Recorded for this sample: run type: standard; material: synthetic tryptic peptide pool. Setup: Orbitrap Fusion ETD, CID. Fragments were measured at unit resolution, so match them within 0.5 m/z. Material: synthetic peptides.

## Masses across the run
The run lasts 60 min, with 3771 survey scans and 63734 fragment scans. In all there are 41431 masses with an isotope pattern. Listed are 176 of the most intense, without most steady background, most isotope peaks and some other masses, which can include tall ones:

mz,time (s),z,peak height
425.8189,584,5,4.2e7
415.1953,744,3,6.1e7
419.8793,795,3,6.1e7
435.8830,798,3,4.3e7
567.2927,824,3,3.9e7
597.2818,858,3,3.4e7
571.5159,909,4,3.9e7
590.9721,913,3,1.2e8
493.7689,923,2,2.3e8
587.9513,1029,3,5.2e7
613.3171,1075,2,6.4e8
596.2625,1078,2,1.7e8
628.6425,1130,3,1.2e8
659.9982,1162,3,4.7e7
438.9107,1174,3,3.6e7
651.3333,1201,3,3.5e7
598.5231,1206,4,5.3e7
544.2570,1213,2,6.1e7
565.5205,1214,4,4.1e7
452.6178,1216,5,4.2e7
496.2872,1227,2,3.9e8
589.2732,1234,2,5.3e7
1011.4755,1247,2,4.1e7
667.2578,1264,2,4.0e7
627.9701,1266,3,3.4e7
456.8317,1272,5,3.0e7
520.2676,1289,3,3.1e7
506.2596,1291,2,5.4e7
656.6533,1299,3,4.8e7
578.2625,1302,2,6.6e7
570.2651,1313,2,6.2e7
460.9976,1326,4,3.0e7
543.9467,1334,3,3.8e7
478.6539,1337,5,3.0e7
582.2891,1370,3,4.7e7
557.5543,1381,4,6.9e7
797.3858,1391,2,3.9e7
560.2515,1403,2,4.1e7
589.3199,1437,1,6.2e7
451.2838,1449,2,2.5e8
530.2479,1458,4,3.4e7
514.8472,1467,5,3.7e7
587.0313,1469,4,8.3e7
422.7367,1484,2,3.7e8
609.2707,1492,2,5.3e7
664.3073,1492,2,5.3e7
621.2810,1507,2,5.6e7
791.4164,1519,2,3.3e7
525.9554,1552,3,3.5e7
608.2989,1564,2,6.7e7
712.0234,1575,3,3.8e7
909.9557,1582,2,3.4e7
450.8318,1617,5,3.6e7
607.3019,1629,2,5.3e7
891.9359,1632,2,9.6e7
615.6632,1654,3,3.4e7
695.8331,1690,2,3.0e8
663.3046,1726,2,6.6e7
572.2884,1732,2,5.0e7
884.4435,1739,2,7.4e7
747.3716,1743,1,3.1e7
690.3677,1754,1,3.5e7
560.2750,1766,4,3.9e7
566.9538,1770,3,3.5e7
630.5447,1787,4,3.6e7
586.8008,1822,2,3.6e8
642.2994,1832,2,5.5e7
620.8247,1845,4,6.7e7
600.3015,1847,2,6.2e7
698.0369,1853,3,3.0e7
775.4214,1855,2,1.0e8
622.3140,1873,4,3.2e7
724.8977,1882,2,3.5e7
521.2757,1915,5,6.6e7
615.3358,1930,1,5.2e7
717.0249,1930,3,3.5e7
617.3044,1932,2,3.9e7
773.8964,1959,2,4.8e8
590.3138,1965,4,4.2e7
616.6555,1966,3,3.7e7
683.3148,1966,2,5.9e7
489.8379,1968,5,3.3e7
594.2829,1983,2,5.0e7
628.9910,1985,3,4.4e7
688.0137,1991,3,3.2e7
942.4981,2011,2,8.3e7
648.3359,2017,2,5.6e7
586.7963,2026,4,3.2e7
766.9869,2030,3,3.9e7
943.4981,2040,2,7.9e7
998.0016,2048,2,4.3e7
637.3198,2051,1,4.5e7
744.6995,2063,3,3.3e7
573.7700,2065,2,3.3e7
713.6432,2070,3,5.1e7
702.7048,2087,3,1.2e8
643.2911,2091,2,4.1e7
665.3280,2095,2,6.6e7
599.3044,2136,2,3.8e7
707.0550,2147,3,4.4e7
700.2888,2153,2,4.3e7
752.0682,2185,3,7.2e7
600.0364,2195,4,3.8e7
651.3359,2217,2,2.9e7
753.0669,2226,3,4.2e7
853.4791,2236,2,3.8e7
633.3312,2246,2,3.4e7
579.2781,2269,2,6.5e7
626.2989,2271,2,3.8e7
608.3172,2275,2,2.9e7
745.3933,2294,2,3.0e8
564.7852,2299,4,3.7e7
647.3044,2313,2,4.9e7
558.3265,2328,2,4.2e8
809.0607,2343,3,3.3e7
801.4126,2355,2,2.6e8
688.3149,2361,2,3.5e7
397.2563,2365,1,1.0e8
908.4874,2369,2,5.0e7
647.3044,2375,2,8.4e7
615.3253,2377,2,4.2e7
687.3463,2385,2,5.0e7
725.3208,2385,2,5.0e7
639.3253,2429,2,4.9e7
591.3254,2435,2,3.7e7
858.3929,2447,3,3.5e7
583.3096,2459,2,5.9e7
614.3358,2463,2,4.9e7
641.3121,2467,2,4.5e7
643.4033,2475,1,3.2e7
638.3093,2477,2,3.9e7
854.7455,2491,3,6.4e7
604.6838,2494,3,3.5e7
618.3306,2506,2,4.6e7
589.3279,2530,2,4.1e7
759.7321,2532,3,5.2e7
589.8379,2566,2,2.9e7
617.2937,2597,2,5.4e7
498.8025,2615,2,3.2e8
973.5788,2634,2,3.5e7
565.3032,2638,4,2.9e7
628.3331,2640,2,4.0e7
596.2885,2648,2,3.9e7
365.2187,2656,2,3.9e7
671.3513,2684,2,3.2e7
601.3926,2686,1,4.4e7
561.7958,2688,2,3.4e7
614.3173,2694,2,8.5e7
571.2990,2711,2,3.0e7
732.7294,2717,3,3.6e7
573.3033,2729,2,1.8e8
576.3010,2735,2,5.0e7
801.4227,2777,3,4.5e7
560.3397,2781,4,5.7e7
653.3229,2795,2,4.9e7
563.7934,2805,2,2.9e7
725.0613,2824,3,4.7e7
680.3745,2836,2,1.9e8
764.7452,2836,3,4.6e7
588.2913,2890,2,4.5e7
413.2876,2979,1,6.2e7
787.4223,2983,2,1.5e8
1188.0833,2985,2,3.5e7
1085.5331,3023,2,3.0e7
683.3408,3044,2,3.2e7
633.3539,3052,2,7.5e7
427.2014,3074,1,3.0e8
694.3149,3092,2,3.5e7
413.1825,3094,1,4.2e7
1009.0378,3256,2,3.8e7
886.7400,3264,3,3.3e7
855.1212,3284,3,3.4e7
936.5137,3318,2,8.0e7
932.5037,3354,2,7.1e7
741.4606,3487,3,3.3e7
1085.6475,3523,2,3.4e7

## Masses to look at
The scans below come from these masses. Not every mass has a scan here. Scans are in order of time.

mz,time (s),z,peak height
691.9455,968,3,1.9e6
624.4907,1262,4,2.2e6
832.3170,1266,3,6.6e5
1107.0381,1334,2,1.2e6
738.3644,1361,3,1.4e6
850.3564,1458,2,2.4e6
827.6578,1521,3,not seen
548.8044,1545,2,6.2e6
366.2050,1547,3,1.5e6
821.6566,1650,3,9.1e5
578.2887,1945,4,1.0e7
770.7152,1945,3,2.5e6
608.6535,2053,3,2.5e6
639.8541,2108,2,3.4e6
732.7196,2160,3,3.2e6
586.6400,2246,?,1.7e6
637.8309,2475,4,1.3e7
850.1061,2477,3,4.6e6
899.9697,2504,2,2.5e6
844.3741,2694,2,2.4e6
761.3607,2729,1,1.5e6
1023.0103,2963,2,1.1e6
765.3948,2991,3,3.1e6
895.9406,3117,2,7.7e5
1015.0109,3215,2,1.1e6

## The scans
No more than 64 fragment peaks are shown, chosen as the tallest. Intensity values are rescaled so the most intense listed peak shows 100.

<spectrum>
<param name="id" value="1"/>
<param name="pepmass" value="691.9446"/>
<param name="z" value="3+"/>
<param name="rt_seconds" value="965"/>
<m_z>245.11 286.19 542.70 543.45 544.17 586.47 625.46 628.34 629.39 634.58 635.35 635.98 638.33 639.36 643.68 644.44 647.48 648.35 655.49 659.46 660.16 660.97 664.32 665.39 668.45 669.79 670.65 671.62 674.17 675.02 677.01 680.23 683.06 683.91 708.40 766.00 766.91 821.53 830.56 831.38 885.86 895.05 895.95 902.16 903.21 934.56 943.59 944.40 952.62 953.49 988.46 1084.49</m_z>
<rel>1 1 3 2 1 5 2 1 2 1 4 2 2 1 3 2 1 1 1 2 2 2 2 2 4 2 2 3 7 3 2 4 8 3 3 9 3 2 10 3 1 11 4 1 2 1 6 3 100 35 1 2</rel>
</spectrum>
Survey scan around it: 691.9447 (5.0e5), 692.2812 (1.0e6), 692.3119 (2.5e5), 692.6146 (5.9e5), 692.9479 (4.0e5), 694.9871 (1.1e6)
Sequence: AVDEEDEDSPSEC(cam)HTPEK (confidence 0.90)
Assigned peaks: y16++ (952.62), y15++ (895.05), y14++ (830.56), y13++ (766.00), y10++ (586.47), y17+++ (668.45), y9++ (542.70), y12++ (708.40), b8+ (903.21)

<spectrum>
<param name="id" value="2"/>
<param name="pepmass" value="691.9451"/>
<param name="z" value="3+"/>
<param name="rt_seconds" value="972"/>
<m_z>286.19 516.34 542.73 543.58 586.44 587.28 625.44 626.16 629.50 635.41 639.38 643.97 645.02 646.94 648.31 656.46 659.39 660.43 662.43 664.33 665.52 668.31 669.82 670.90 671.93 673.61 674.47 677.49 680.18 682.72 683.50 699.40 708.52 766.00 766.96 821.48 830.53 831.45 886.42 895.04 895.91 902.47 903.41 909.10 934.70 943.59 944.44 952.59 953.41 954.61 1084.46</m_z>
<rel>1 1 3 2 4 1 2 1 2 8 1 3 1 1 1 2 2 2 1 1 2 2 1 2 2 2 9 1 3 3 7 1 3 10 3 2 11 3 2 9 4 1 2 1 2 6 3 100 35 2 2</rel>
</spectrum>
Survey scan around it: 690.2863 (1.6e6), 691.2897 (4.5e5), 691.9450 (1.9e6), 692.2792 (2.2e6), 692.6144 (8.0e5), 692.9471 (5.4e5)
The same precursor as scan 1 and at about the same time. Recurring here: that scan's y9++, y10++, y12++, y13++, y14++, y15++ and y16++.
Sequence: AVDEEDEDSPSEC(cam)HTPEK (confidence 0.90)
Assigned peaks: y16++ (952.59), y14++ (830.53), y13++ (766.00), y15++ (895.04), y10++ (586.44), y9++ (542.73), y12++ (708.52), b6+ (659.39), y14-H2O++ (821.48), y9+ (1084.46)

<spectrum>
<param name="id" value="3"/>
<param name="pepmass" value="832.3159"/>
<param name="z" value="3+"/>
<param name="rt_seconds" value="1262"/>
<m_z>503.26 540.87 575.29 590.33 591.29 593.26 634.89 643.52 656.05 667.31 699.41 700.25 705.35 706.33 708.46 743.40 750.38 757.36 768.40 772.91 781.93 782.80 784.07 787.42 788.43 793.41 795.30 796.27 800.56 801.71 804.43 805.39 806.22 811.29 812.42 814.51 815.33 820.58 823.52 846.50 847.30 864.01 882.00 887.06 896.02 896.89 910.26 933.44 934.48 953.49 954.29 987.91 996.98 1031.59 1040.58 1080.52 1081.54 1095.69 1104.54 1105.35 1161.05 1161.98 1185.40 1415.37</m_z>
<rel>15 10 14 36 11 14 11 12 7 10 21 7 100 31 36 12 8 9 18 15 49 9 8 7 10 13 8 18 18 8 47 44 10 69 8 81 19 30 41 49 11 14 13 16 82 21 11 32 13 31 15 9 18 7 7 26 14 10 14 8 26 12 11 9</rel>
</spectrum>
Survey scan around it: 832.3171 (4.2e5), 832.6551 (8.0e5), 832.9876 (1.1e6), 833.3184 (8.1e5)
Sequence: HDHEM(ox)EDC(cam)DTEM(ox)EVDSSQLR (confidence 0.99)
Assigned peaks: y6+ (705.35), b14++ (896.02), b13++ (846.50), b12++ (781.93), y7+ (804.43), b11++ (708.46), y5+ (590.33), y8+ (933.44), y6+ iso1 (706.33), b15++ (953.49), b19++ (1161.05), y9+ (1080.52), b11-H2O++ (699.41), b16++ (996.98), b12-H2O++ (772.91), y4+ (503.26), b9++ (593.26), y9+ iso1 (1081.54), b18++ (1104.54), y13++ (793.41), y8+ iso1 (934.48), b10-H2O++ (634.89), y5+ iso1 (591.29), b7+ (910.26), b9+ (1185.40), y9++ (540.87), b11+ (1415.37), b16-H2O++ (987.91), b6+ (795.30), b17++ (1040.58), b17-H2O++ (1031.59), y11++ (656.05), y7-NH3+ (787.42)

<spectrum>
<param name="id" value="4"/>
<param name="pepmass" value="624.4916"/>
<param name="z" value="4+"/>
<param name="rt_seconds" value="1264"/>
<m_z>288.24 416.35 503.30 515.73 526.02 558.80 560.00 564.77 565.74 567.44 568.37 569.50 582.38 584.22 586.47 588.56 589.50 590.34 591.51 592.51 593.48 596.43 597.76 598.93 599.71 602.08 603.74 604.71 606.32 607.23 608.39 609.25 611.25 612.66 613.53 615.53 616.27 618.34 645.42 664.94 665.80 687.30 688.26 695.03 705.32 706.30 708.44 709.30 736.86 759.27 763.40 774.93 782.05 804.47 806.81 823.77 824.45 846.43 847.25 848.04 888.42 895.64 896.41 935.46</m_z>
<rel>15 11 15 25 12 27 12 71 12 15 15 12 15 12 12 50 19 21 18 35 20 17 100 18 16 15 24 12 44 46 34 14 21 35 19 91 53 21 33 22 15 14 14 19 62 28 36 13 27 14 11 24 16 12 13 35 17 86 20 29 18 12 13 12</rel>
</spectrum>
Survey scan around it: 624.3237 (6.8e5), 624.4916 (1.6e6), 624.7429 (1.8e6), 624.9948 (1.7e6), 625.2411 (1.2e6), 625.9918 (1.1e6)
The same neutral mass as scan 3, in a different charge state and at about the same time. Recurring here: that scan's b11++, b12++, b13++, y4+, y5+, y6+ and y7+.
Sequence: HDHEM(ox)EDC(cam)DTEM(ox)EVDSSQLR (confidence 0.99)
Assigned peaks: b14+++ (597.76), b13++ (846.43), b13+++ (564.77), y6+ (705.32), b11++ (708.44), y6+ iso1 (706.30), y5+ (590.34), b12++ (782.05), y2+ (288.24), y4+ (503.30), y6-H2O+ (687.30), y7+ (804.47), y3+ (416.35)

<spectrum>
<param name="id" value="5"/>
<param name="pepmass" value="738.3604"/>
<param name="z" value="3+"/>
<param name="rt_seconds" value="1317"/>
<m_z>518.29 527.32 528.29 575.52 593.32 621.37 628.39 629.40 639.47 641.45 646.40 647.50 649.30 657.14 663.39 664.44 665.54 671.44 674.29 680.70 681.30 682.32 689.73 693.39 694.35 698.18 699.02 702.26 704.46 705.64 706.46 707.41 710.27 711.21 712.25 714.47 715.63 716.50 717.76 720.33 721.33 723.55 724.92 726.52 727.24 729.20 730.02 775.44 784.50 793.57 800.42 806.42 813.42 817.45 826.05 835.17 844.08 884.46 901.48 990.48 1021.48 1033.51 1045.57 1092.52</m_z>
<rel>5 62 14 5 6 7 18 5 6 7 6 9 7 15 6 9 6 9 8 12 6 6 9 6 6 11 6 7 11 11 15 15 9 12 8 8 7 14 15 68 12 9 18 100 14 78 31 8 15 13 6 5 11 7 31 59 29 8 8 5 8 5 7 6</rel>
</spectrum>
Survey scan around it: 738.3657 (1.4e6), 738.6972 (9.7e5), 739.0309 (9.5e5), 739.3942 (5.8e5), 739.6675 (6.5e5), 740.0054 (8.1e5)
Sequence: SEESTTVHSSPVATATTPSPAR (confidence 0.90)
Assigned peaks: y7+ (729.20), y5+ (527.32), b17-H2O++ (835.17), y7+ iso1 (730.02), b17++ (844.08), y6+ or y13++ (628.39), b16-H2O++ (784.50), b13++ (657.14), y5+ iso1 (528.29), b16++ (793.57), y9+ (901.48), y9-NH3+ (884.46), b12++ (621.37), b10+ (1045.57), y8+ (800.42)

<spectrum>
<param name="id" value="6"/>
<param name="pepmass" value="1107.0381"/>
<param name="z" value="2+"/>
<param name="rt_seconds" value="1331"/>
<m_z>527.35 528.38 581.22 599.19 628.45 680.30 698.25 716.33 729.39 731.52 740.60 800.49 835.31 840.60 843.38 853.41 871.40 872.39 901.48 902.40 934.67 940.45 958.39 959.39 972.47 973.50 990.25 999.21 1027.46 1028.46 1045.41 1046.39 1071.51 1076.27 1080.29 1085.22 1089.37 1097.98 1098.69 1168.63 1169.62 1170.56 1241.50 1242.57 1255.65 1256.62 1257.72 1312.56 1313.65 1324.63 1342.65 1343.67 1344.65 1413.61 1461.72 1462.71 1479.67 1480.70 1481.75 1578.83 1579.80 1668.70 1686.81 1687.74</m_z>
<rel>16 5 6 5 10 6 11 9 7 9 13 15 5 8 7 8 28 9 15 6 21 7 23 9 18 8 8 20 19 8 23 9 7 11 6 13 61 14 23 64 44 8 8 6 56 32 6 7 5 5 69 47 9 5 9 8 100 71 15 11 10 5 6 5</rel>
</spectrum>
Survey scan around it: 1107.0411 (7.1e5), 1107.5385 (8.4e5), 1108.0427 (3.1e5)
The same neutral mass as scan 5, at another charge and at about the same time. Shared peaks include scan 5's b10+, y5+, y7+, y8+ and y9+.
Sequence: SEESTTVHSSPVATATTPSPAR (confidence 0.99)
Assigned peaks: y15+ (1479.67), y15+ iso1 (1480.70), y14+ (1342.65), y12+ (1168.63), y13+ (1255.65), y14+ iso1 (1343.67), y12+ iso1 (1169.62), y13+ iso1 (1256.62), b8+ (871.40), b9+ (958.39), b10+ (1045.41), y19++ (934.67), y20++ (999.21), b10-H2O+ (1027.46), y10+ (972.47), y5+ (527.35), y9+ (901.48), y8+ (800.49), parent-H2O++ (1097.98), y15++ (740.60), y16+ (1578.83), y16+ iso1 (1579.80), y6+ or y13++ (628.45), b8+ iso1 (872.39), b9+ iso1 (959.39), b10+ iso1 (1046.39), b7-H2O+ (716.33), y15-H2O++ (731.52), y15-H2O+ (1461.72), y10+ iso1 (973.50), y17++ (840.60), b8-H2O+ (853.41), b12+ (1241.50), y11+ (1071.51), b9-H2O+ (940.45), b13+ (1312.56), y7+ (729.39), a8+ (843.38), y9+ iso1 (902.40), b17+ (1686.81), b12+ iso1 (1242.57), b17+ iso1 (1687.74), b13+ iso1 (1313.65), y14-H2O+ (1324.63), b17-H2O+ (1668.70), b14+ (1413.61), y5+ iso1 (528.38)

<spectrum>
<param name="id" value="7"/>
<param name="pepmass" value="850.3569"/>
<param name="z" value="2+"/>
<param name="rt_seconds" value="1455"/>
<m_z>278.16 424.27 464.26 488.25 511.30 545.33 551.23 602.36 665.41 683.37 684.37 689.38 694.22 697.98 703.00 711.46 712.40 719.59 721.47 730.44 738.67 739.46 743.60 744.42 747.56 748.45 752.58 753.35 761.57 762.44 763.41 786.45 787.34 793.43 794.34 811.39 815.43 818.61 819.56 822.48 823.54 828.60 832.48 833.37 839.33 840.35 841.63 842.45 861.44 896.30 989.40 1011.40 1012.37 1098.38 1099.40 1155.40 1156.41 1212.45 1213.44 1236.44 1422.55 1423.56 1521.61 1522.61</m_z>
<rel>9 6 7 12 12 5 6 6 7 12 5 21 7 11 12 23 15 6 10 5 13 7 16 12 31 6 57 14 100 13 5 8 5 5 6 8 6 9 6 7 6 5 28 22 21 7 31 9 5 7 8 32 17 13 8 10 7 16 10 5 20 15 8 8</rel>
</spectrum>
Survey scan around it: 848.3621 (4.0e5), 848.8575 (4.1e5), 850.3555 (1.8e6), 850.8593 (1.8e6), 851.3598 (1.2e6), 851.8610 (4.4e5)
Sequence: YGKDSC(cam)QGDSGGPLVC(cam) (confidence 0.99)
Assigned peaks: b15++ (761.57), b15-H2O++ (752.58), b9+ (1011.40), parent-H2O++ (841.63), b7+ (839.33), y7+ (689.38), b14+ (1422.55), b9+ iso1 (1012.37), b12+ (1212.45), b14+ iso1 (1423.56), b10+ (1098.38), y4+ (488.25), a6+ (683.37), b11+ (1155.40), b12+ iso1 (1213.44), y2+ (278.16), b15+ (1521.61), b10+ iso1 (1099.40), b15+ iso1 (1522.61), y10+ (989.40), a7+ (811.39), b4+ (464.26), b6-NH3+ (694.22), b7+ iso1 (840.35), b11+ iso1 (1156.41), b8+ (896.30), y6+ (602.36), b5+ (551.23), y9+ (861.44), y5+ (545.33), y12+ (1236.44)

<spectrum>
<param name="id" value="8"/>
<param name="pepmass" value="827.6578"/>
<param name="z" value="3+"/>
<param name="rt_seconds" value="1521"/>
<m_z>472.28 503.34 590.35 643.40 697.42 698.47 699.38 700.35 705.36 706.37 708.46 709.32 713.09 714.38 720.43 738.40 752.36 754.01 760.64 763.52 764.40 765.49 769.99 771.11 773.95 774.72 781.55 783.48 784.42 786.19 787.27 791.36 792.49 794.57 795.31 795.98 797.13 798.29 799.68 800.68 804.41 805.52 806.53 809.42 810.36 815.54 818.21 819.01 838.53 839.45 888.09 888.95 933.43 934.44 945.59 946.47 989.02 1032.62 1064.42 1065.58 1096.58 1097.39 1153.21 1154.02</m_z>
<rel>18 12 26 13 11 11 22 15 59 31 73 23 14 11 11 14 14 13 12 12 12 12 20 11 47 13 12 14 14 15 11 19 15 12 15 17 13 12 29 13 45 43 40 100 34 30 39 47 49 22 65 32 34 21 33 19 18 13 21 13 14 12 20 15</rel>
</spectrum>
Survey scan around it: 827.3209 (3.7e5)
Sequence: HDHEM(ox)EDC(cam)DTEMEVDSSQLR as its M+2 isotope (confidence 0.95)
Assigned peaks: b11++ (708.46), b14++ (888.09), y6+ (705.36), b13++ (838.53), b12++ (773.95), y7+ (804.41), y8+ (933.43), b15++ (945.59), y6+ iso1 (706.37), y5+ (590.35), b11-H2O++ (699.38), y8+ iso1 (934.44), y9+ (1064.42), b16++ (989.02), b6+ (795.31), b18++ (1096.58), b17++ (1032.62), y9+ iso1 (1065.58), y4+ (503.34)

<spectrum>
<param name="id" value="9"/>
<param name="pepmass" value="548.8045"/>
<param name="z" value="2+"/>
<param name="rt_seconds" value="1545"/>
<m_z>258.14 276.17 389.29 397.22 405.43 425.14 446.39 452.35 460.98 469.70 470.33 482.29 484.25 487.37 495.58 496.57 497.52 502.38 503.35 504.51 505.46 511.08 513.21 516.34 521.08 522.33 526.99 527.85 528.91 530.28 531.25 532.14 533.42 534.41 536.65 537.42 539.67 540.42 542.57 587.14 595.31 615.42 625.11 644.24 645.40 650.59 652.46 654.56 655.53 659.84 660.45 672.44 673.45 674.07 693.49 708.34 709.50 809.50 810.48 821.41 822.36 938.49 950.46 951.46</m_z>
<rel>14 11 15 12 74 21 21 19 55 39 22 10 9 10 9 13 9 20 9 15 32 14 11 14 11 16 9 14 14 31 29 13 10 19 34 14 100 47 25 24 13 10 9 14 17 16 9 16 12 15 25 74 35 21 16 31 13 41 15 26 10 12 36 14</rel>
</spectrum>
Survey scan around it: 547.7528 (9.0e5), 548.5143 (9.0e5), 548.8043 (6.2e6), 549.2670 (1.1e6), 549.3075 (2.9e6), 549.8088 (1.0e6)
Sequence: SAEHGLLLEK (confidence 0.99)
Assigned peaks: parent-H2O++ (539.67), y7++ (405.43), y6+ (672.44), y7+ (809.50), y8++ (469.70), b9+ (950.46), y6+ iso1 (673.45), y9++ (505.46), b7+ (708.34), b8+ (821.41), b4+ (425.14), y4+ (502.38), y7+ iso1 (810.48), y3+ (389.29), y2-H2O+ (258.14), b9+ iso1 (951.46), b7+ iso1 (709.50), b6+ (595.31), y8+ (938.49), y2+ (276.17), b8+ iso1 (822.36), y5+ (615.42), y4-H2O+ (484.25)

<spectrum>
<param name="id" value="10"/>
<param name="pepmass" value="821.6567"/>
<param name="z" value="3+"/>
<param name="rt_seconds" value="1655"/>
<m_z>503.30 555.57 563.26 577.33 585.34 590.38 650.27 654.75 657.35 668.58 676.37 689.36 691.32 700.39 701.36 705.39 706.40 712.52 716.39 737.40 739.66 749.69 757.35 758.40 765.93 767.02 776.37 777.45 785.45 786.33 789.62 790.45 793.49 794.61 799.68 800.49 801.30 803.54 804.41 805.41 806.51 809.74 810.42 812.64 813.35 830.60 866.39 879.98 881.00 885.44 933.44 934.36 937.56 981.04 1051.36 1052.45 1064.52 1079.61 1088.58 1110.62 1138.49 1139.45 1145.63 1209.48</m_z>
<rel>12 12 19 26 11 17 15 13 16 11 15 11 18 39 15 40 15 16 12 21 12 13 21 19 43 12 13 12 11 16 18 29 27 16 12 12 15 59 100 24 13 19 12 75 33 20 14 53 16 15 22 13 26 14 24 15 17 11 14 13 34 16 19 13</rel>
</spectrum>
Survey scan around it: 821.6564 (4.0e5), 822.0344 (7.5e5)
Against scan 3, the neutral mass is about 31.98 Da lighter. The peaks in common include that scan's y4+, y5+, y6+, y7+ and y8+. Moved by the same mass, divided by the ion's charge: that scan's b12++ to 765.93, b13++ to 830.60, b14++ to 879.98, b15++ to 937.56, b16++ to 981.04.
Sequence: HDHEMEDC(cam)DTEMEVDSSQLR (confidence 0.99)
Assigned peaks: y7+ (804.41), b14++ (879.98), b12++ (765.93), y6+ (705.39), b11++ (700.39), b15++ (937.56), y7+ iso1 (805.41), y8+ (933.44), b13++ (830.60), y9+ (1064.52), y5+ (590.38), b5+ (650.27), y6+ iso1 (706.40), b16++ (981.04), b18++ (1088.58), y8+ iso1 (934.36), y4+ (503.30), b9++ (585.34), y13++ (785.45)

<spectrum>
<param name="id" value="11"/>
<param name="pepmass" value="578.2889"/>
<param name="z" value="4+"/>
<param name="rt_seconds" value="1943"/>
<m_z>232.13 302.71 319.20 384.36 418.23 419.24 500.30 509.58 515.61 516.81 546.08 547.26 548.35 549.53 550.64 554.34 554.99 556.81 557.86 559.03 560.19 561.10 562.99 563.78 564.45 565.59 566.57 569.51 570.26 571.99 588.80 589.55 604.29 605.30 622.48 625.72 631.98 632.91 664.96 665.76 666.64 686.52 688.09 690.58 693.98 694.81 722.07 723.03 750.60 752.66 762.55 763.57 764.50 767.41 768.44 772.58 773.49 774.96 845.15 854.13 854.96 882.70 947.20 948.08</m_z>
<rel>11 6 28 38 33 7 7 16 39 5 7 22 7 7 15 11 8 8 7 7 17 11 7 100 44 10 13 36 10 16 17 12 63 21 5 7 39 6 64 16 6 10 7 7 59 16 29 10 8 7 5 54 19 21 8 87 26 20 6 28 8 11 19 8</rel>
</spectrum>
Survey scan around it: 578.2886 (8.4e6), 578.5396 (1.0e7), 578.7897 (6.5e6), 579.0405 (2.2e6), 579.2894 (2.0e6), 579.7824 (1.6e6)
Sequence: VHC(cam)SALGHPVVGDLTYGEVSGR (confidence 0.90)
Assigned peaks: b15++ (772.58), b19+++ (664.96), y6+ (604.29), b20+++ (693.98), b15-H2O++ (763.57), b15+++ (515.61), b18+++ (631.98), y7++ (384.36), y4+ (418.23), b14++ (722.07), b16++ (854.13), y3+ (319.20), y5+ (547.26), y7+ (767.41), y6+ iso1 (605.30), b18++ (947.20), b17+++ (588.80), b17++ (882.70), y2+ (232.13), y7+ iso1 (768.44), y5+ iso1 (548.35), y4+ iso1 (419.24), y6++ (302.71)

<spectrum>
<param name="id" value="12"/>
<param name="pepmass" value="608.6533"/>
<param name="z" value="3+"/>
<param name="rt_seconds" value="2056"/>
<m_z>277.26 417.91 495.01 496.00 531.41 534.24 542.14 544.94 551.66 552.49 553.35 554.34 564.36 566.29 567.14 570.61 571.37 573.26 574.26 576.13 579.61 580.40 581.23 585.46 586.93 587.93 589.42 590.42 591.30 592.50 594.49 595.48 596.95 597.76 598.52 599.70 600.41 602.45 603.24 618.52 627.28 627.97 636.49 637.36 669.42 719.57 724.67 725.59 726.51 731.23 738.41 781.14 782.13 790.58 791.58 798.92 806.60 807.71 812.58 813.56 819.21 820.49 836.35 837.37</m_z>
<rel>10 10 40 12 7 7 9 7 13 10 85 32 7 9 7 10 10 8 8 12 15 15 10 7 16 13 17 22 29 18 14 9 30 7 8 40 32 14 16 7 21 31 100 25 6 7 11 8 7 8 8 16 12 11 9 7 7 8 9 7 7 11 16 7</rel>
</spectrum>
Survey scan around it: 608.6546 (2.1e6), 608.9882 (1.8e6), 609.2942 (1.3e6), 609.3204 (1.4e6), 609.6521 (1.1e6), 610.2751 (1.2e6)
Sequence: DTHPGSPGSPGPALRPLPA (confidence 0.75)
Assigned peaks: b14++ (636.49), y5+ (553.35), y10++ (495.01), y5+ iso1 (554.34), b9+ (836.35), b8-H2O+ (731.23), b9+ iso1 (837.37)

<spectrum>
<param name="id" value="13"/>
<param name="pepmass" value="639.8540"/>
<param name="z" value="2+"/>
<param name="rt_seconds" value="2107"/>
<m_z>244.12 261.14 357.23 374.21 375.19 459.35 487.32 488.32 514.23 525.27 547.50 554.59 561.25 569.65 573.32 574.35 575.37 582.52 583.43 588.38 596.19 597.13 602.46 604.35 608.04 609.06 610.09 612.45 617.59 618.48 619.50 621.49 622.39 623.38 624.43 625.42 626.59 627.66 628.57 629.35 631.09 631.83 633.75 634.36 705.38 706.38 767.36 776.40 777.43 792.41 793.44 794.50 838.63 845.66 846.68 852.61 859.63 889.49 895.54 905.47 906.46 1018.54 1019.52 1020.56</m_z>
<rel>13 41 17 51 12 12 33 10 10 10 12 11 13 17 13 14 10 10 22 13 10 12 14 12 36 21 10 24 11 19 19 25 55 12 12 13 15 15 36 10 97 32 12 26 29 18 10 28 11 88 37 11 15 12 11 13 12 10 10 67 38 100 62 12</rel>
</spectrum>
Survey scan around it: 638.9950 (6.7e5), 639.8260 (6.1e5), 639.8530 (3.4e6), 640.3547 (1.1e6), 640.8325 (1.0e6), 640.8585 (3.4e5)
Sequence: LM(ox)ILSASEATVK (confidence 0.99)
Assigned peaks: y10+ (1018.54), parent-H2O++ (631.09), y8+ (792.41), y9+ (905.47), y10+ iso1 (1019.52), b3+ (374.21), b2+ (261.14), y9+ iso1 (906.46), y8+ iso1 (793.44), b4+ (487.32), parent-NH3++ (631.83), y7+ (705.38), y6+ (634.36), y11++ (583.43), b5+ (574.35), b3+ iso1 (375.19), a4+ (459.35), b4+ iso1 (488.32)

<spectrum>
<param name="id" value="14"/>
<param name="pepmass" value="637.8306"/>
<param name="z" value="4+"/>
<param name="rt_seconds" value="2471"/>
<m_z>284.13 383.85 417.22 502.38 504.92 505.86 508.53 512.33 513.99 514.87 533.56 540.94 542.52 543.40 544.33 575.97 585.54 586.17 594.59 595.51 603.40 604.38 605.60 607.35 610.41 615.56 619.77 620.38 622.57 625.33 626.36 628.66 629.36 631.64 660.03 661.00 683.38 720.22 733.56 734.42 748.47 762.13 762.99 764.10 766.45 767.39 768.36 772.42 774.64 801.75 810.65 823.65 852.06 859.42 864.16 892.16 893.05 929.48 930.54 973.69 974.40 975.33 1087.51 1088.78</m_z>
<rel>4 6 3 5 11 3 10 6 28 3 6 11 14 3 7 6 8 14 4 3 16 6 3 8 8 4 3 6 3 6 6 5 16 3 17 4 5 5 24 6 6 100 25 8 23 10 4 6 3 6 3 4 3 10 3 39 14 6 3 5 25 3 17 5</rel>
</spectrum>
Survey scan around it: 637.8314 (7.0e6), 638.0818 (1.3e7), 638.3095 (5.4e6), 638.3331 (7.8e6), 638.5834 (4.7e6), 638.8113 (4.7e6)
Sequence: FVNLTHHNQQVFGPYYTEILK (confidence 0.99)
Assigned peaks: b13++ (762.13), b15++ (892.16), y8++ (513.99), b12++ (733.56), y6+ (766.45), b11++ (660.03), y5+ (603.40), y9++ (542.52), b14+++ (540.94), y6+ iso1 (767.39), b13+++ (508.53), b10++ (610.41), y5+ iso1 (604.38), y7+ (929.48), y6-H2O+ (748.47), y4+ (502.38), b16++ (973.69), b14++ (810.65), y7+ iso1 (930.54)

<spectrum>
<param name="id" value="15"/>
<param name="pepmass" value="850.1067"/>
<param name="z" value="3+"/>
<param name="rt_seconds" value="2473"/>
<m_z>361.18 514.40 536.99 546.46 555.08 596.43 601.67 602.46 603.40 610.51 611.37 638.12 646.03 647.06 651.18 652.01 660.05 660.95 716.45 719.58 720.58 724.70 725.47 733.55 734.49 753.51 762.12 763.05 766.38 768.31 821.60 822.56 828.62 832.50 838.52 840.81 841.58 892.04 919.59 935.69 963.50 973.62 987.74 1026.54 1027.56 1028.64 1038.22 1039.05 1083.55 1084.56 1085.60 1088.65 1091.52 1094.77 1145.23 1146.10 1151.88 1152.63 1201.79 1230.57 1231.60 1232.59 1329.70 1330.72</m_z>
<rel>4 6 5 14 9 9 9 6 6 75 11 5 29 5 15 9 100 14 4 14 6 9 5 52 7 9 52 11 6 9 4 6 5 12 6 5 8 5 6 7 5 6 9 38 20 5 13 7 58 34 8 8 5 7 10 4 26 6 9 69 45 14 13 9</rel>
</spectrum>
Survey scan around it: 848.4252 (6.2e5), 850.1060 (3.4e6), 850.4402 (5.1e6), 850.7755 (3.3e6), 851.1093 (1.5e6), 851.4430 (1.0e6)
The same neutral mass as scan 14, at another charge and at about the same time. The peaks in common include scan 14's b10++, b11++, b12++, b13++, b15++, b16++ and y6+.
Sequence: FVNLTHHNQQVFGPYYTEILK (confidence 0.99)
Assigned peaks: b11++ (660.05), b10++ (610.51), y10+ (1230.57), y9+ (1083.55), b12++ (733.55), b13++ (762.12), y10+ iso1 (1231.60), y8+ (1026.54), y9+ iso1 (1084.56), y19++ (1151.88), y8+ iso1 (1027.56), b9++ (546.46), y11+ (1329.70), y17++ (1038.22), b7-NH3+ (832.50), b19++ (1145.23), y16++ (987.74), y19+++ (768.31), y11+ iso1 (1330.72), b20++ (1201.79), b18++ (1088.65), y14-H2O++ (841.58), y18++ (1094.77), b16++ (973.62), y6+ (766.38), b15++ (892.04), b9+ (1091.52), b8+ (963.50), b3+ (361.18)

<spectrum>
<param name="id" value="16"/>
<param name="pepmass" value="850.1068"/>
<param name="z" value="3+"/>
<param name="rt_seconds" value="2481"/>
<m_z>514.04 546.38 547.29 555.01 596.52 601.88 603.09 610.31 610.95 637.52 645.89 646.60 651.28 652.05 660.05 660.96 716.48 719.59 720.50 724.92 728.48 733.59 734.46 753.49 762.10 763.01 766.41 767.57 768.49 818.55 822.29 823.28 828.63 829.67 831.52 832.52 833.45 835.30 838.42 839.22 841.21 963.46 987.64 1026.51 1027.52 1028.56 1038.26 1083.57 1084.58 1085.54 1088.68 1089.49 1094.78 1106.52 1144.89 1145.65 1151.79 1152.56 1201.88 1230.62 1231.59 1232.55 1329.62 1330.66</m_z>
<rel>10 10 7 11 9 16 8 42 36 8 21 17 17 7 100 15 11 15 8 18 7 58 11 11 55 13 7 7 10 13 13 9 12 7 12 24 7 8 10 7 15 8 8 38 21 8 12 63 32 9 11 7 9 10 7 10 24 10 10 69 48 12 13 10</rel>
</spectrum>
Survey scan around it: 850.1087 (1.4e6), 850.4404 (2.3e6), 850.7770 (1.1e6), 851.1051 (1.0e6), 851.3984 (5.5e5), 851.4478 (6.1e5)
The same precursor as scan 15 and at about the same time. Shared peaks include that scan's y8+, y9+, y10+, y11+, y16++, y17++, y18++ and y19++.
Sequence: FVNLTHHNQQVFGPYYTEILK (confidence 0.99)
Assigned peaks: b11++ (660.05), y10+ (1230.62), y9+ (1083.57), b12++ (733.59), b13++ (762.10), y10+ iso1 (1231.59), b10++ (610.31), y8+ (1026.51), y9+ iso1 (1084.58), y19++ (1151.79), y8+ iso1 (1027.52), y11+ (1329.62), y17++ (1038.26), b18++ (1088.68), b9++ (546.38), y11+ iso1 (1330.66), y8++ (514.04), y18++ (1094.78), y16++ (987.64), b8+ (963.46), y6+ (766.41), b19++ (1144.89)

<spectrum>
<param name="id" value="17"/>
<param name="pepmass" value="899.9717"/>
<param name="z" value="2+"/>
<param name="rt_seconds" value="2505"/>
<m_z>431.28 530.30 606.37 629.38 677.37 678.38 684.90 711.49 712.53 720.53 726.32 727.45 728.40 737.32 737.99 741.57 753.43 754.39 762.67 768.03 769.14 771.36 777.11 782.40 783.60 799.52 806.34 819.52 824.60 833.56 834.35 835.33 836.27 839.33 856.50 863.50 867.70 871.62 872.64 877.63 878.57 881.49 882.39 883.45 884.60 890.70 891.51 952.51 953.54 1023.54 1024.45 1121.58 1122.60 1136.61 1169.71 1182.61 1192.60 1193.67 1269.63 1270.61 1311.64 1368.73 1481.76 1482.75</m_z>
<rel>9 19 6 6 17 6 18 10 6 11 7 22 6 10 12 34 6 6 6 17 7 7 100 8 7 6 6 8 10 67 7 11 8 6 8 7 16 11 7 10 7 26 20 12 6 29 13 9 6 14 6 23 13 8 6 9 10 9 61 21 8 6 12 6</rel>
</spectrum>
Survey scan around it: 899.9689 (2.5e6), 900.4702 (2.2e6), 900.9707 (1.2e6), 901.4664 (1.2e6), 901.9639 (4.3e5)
Sequence: MEVAVPVKQEAEGLALD (confidence 0.99)
Assigned peaks: b15++ (777.11), b16++ (833.56), y12+ (1269.63), b14++ (741.57), y12+ iso1 (1270.61), b5+ (530.30), y13++ or b13++ (684.90), b14+ (1481.76), y14++ (720.53), y14-H2O++ (711.49), y4+ or b4+ (431.28), b11+ (1182.61), b12+ (1311.64), b7+ (726.32), y8-H2O+ (799.52), b14+ iso1 (1482.75)

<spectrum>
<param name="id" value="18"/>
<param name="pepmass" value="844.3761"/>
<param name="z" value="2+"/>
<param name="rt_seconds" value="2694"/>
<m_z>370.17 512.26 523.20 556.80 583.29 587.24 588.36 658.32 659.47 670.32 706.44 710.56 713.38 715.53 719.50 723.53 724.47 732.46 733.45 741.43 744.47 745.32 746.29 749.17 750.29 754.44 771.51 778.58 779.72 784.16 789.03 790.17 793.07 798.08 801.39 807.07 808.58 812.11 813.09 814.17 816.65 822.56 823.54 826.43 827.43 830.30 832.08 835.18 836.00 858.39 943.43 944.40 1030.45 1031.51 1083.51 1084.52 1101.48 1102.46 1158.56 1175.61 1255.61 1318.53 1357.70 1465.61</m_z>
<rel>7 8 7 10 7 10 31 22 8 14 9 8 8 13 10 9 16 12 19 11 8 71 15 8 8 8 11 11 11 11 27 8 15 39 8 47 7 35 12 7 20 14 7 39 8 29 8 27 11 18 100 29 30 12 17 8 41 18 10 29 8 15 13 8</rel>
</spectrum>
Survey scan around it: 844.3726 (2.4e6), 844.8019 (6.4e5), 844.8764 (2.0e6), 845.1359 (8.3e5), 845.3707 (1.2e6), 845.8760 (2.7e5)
Sequence: SHSGSSSSLLSAGC(cam)FFG (confidence 0.99)
Assigned peaks: b10+ (943.43), y7+ (745.32), b16++ (807.07), b12+ (1101.48), b11+ (1030.45), b9+ (830.30), b10+ iso1 (944.40), parent-H2O++ (835.18), y6+ (658.32), b15++ (733.45), b12+ iso1 (1102.46), y8+ (858.39), b12-H2O+ (1083.51), b14+ (1318.53), y7+ iso1 (746.29), b11+ iso1 (1031.51), b13+ (1158.56), y5+ (587.24), y6+ iso1 (659.47), b15+ (1465.61), y4-H2O+ (512.26), y3+ (370.17)

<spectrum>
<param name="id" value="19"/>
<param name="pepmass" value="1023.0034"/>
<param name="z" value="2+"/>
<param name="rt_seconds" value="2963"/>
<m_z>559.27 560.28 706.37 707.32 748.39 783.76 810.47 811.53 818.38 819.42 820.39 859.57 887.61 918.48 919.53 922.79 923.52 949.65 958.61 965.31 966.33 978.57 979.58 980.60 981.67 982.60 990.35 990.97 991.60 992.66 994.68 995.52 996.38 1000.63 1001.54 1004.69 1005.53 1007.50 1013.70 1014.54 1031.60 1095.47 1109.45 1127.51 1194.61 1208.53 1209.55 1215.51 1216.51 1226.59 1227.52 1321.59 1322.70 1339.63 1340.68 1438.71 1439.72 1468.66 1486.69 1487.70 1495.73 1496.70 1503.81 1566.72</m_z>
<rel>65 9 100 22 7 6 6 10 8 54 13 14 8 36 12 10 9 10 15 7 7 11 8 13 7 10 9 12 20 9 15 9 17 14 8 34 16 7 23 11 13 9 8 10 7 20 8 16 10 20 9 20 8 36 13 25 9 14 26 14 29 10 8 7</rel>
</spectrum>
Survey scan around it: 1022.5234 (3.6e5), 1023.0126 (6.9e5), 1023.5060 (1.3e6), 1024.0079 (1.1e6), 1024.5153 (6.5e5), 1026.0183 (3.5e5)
Sequence: YVDAGTPM(ox)YLVIFPEGTR (confidence 0.90)
Assigned peaks: y6+ (706.37), y5+ (559.27), y7+ (819.42), y8+ (918.48), b12+ (1339.63), b13+ (1486.69), y12+ (1438.71), y6+ iso1 (707.32), b12-H2O+ (1321.59), b11-H2O+ (1208.53), b11+ (1226.59), b9-H2O+ (996.38), b13+ iso1 (1487.70), b13-H2O+ (1468.66), y7+ iso1 (820.39), b12+ iso1 (1340.68), y9+ (1031.60), y8+ iso1 (919.53), b10+ (1127.51), y12+ iso1 (1439.72), b11+ iso1 (1227.52), y5+ iso1 (560.28), b12-H2O+ iso1 (1322.70), b11-H2O+ iso1 (1209.55), b10-H2O+ (1109.45), b14-NH3+ (1566.72), y10+ (1194.61)

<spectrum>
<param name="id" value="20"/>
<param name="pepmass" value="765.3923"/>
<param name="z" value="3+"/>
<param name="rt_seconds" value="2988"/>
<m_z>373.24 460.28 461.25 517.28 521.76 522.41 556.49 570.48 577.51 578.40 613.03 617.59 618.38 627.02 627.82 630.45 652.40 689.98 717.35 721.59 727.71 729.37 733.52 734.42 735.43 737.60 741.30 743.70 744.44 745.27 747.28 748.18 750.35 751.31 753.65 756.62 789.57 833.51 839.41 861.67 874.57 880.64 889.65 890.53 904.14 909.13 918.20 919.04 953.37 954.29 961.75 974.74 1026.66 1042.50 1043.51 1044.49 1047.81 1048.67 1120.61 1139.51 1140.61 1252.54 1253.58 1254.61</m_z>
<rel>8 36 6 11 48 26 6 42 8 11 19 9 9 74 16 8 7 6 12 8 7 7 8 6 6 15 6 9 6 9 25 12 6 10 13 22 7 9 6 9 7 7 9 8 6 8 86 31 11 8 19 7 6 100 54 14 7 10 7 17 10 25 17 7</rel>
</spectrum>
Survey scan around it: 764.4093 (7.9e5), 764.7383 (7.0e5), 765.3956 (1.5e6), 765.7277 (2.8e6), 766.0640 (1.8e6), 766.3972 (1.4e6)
Sequence: WVHVSC(cam)ALWIPEVSIGSPEK (confidence 0.99)
Assigned peaks: y10+ (1042.50), b16++ (918.20), b10++ (627.02), y10+ iso1 (1043.51), y10++ (521.76), b9++ (570.48), y4+ (460.28), b10+ (1252.54), b17++ (961.75), b10+ iso1 (1253.58), b9+ (1139.51), y7+ (717.35), y5+ (517.28), b8+ (953.37), y11++ (578.40), b9+ iso1 (1140.61), b6-H2O+ (751.31), b15++ (889.65), b16-H2O++ (909.13), y6+ (630.45), y3+ (373.24), b8+ iso1 (954.29), b13++ (789.57), y4+ iso1 (461.25), a6+ (741.30)

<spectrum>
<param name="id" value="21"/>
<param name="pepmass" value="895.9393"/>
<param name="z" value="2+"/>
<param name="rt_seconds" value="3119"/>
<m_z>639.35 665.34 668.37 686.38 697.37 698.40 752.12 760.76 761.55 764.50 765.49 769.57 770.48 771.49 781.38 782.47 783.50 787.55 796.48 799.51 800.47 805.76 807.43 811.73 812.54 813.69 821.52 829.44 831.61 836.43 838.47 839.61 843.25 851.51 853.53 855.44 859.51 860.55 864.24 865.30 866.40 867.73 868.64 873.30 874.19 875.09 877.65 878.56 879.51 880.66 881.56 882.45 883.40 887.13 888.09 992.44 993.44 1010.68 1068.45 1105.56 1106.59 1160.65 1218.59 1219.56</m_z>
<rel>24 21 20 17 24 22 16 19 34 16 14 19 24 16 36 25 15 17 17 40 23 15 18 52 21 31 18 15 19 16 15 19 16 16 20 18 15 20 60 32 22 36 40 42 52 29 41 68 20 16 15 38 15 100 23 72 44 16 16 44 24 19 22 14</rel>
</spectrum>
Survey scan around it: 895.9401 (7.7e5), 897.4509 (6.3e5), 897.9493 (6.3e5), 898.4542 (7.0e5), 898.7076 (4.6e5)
Sequence: TPTC(cam)LLLTPEGAFHSF (confidence 0.90)
Assigned peaks: parent-H2O++ (887.13), y9+ (992.44), y10+ (1105.56), y9+ iso1 (993.44), b7+ (799.51), b7-H2O+ (781.38), y10+ iso1 (1106.59), b7+ iso1 (800.47), y11+ (1218.59), y6+ (665.34), b6-H2O+ (668.37), b6+ (686.38), y11+ iso1 (1219.56)

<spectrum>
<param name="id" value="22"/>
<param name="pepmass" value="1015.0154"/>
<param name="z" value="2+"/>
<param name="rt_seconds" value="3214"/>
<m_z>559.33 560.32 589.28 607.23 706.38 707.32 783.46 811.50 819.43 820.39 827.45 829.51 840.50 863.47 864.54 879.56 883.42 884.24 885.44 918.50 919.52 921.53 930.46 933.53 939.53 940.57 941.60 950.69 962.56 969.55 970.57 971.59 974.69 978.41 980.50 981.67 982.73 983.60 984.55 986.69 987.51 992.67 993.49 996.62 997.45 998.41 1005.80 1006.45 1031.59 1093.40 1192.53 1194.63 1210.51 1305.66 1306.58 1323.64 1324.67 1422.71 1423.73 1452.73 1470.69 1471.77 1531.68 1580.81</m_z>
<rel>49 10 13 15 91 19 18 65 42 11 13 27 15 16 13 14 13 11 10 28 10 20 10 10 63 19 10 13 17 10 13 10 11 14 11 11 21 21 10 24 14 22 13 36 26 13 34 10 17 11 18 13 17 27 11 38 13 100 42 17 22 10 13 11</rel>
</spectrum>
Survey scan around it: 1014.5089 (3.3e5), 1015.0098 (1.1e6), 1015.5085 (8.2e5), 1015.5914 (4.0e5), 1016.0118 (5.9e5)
Against scan 19, the neutral mass is about 15.98 Da lighter. Shared peaks include that scan's y5+, y6+, y7+, y8+, y9+ and y10+. Shifted by that mass: scan 19's b11+ to 1210.51, b12+ to 1323.64, b13+ to 1470.69, y12+ to 1422.71.
Sequence: YVDAGTPMYLVIFPEGTR (confidence 0.90)
Assigned peaks: y12+ (1422.71), y6+ (706.38), y5+ (559.33), y12+ iso1 (1423.73), y7+ (819.43), b12+ (1323.64), parent-H2O++ (1005.80), y8+ (918.50), b12-H2O+ (1305.66), b13+ (1470.69), y6+ iso1 (707.32), b11-H2O+ (1192.53), y9+ (1031.59), b13-H2O+ (1452.73), b11+ (1210.51), b6+ (607.23), b12+ iso1 (1324.67), b6-H2O+ (589.28), y10+ (1194.63), y14+ (1580.81), b9-H2O+ (980.50), b10-H2O+ (1093.40), y7+ iso1 (820.39), b12-H2O+ iso1 (1306.58), y17++ (933.53), y5+ iso1 (560.32), y8+ iso1 (919.52), b13+ iso1 (1471.77)

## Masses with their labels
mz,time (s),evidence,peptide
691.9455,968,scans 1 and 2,AVDEEDEDSPSEC(cam)HTPEK
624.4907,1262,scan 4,HDHEM(ox)EDC(cam)DTEM(ox)EVDSSQLR
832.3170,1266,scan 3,HDHEM(ox)EDC(cam)DTEM(ox)EVDSSQLR
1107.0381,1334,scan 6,SEESTTVHSSPVATATTPSPAR
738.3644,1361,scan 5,SEESTTVHSSPVATATTPSPAR
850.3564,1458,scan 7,YGKDSC(cam)QGDSGGPLVC(cam)
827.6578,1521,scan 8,HDHEM(ox)EDC(cam)DTEMEVDSSQLR as its M+2 isotope
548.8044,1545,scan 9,SAEHGLLLEK
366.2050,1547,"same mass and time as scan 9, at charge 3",SAEHGLLLEK
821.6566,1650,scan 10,HDHEMEDC(cam)DTEMEVDSSQLR
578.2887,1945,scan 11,VHC(cam)SALGHPVVGDLTYGEVSGR
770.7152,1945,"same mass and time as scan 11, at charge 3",VHC(cam)SALGHPVVGDLTYGEVSGR
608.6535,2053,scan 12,DTHPGSPGSPGPALRPLPA (uncertain)
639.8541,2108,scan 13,LM(ox)ILSASEATVK
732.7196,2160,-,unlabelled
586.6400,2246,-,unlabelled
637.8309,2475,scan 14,FVNLTHHNQQVFGPYYTEILK
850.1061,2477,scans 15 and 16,FVNLTHHNQQVFGPYYTEILK
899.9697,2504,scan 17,MEVAVPVKQEAEGLALD
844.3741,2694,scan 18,SHSGSSSSLLSAGC(cam)FFG
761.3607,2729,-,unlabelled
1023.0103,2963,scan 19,YVDAGTPM(ox)YLVIFPEGTR
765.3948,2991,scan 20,WVHVSC(cam)ALWIPEVSIGSPEK
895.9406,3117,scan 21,TPTC(cam)LLLTPEGAFHSF
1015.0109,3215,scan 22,YVDAGTPMYLVIFPEGTR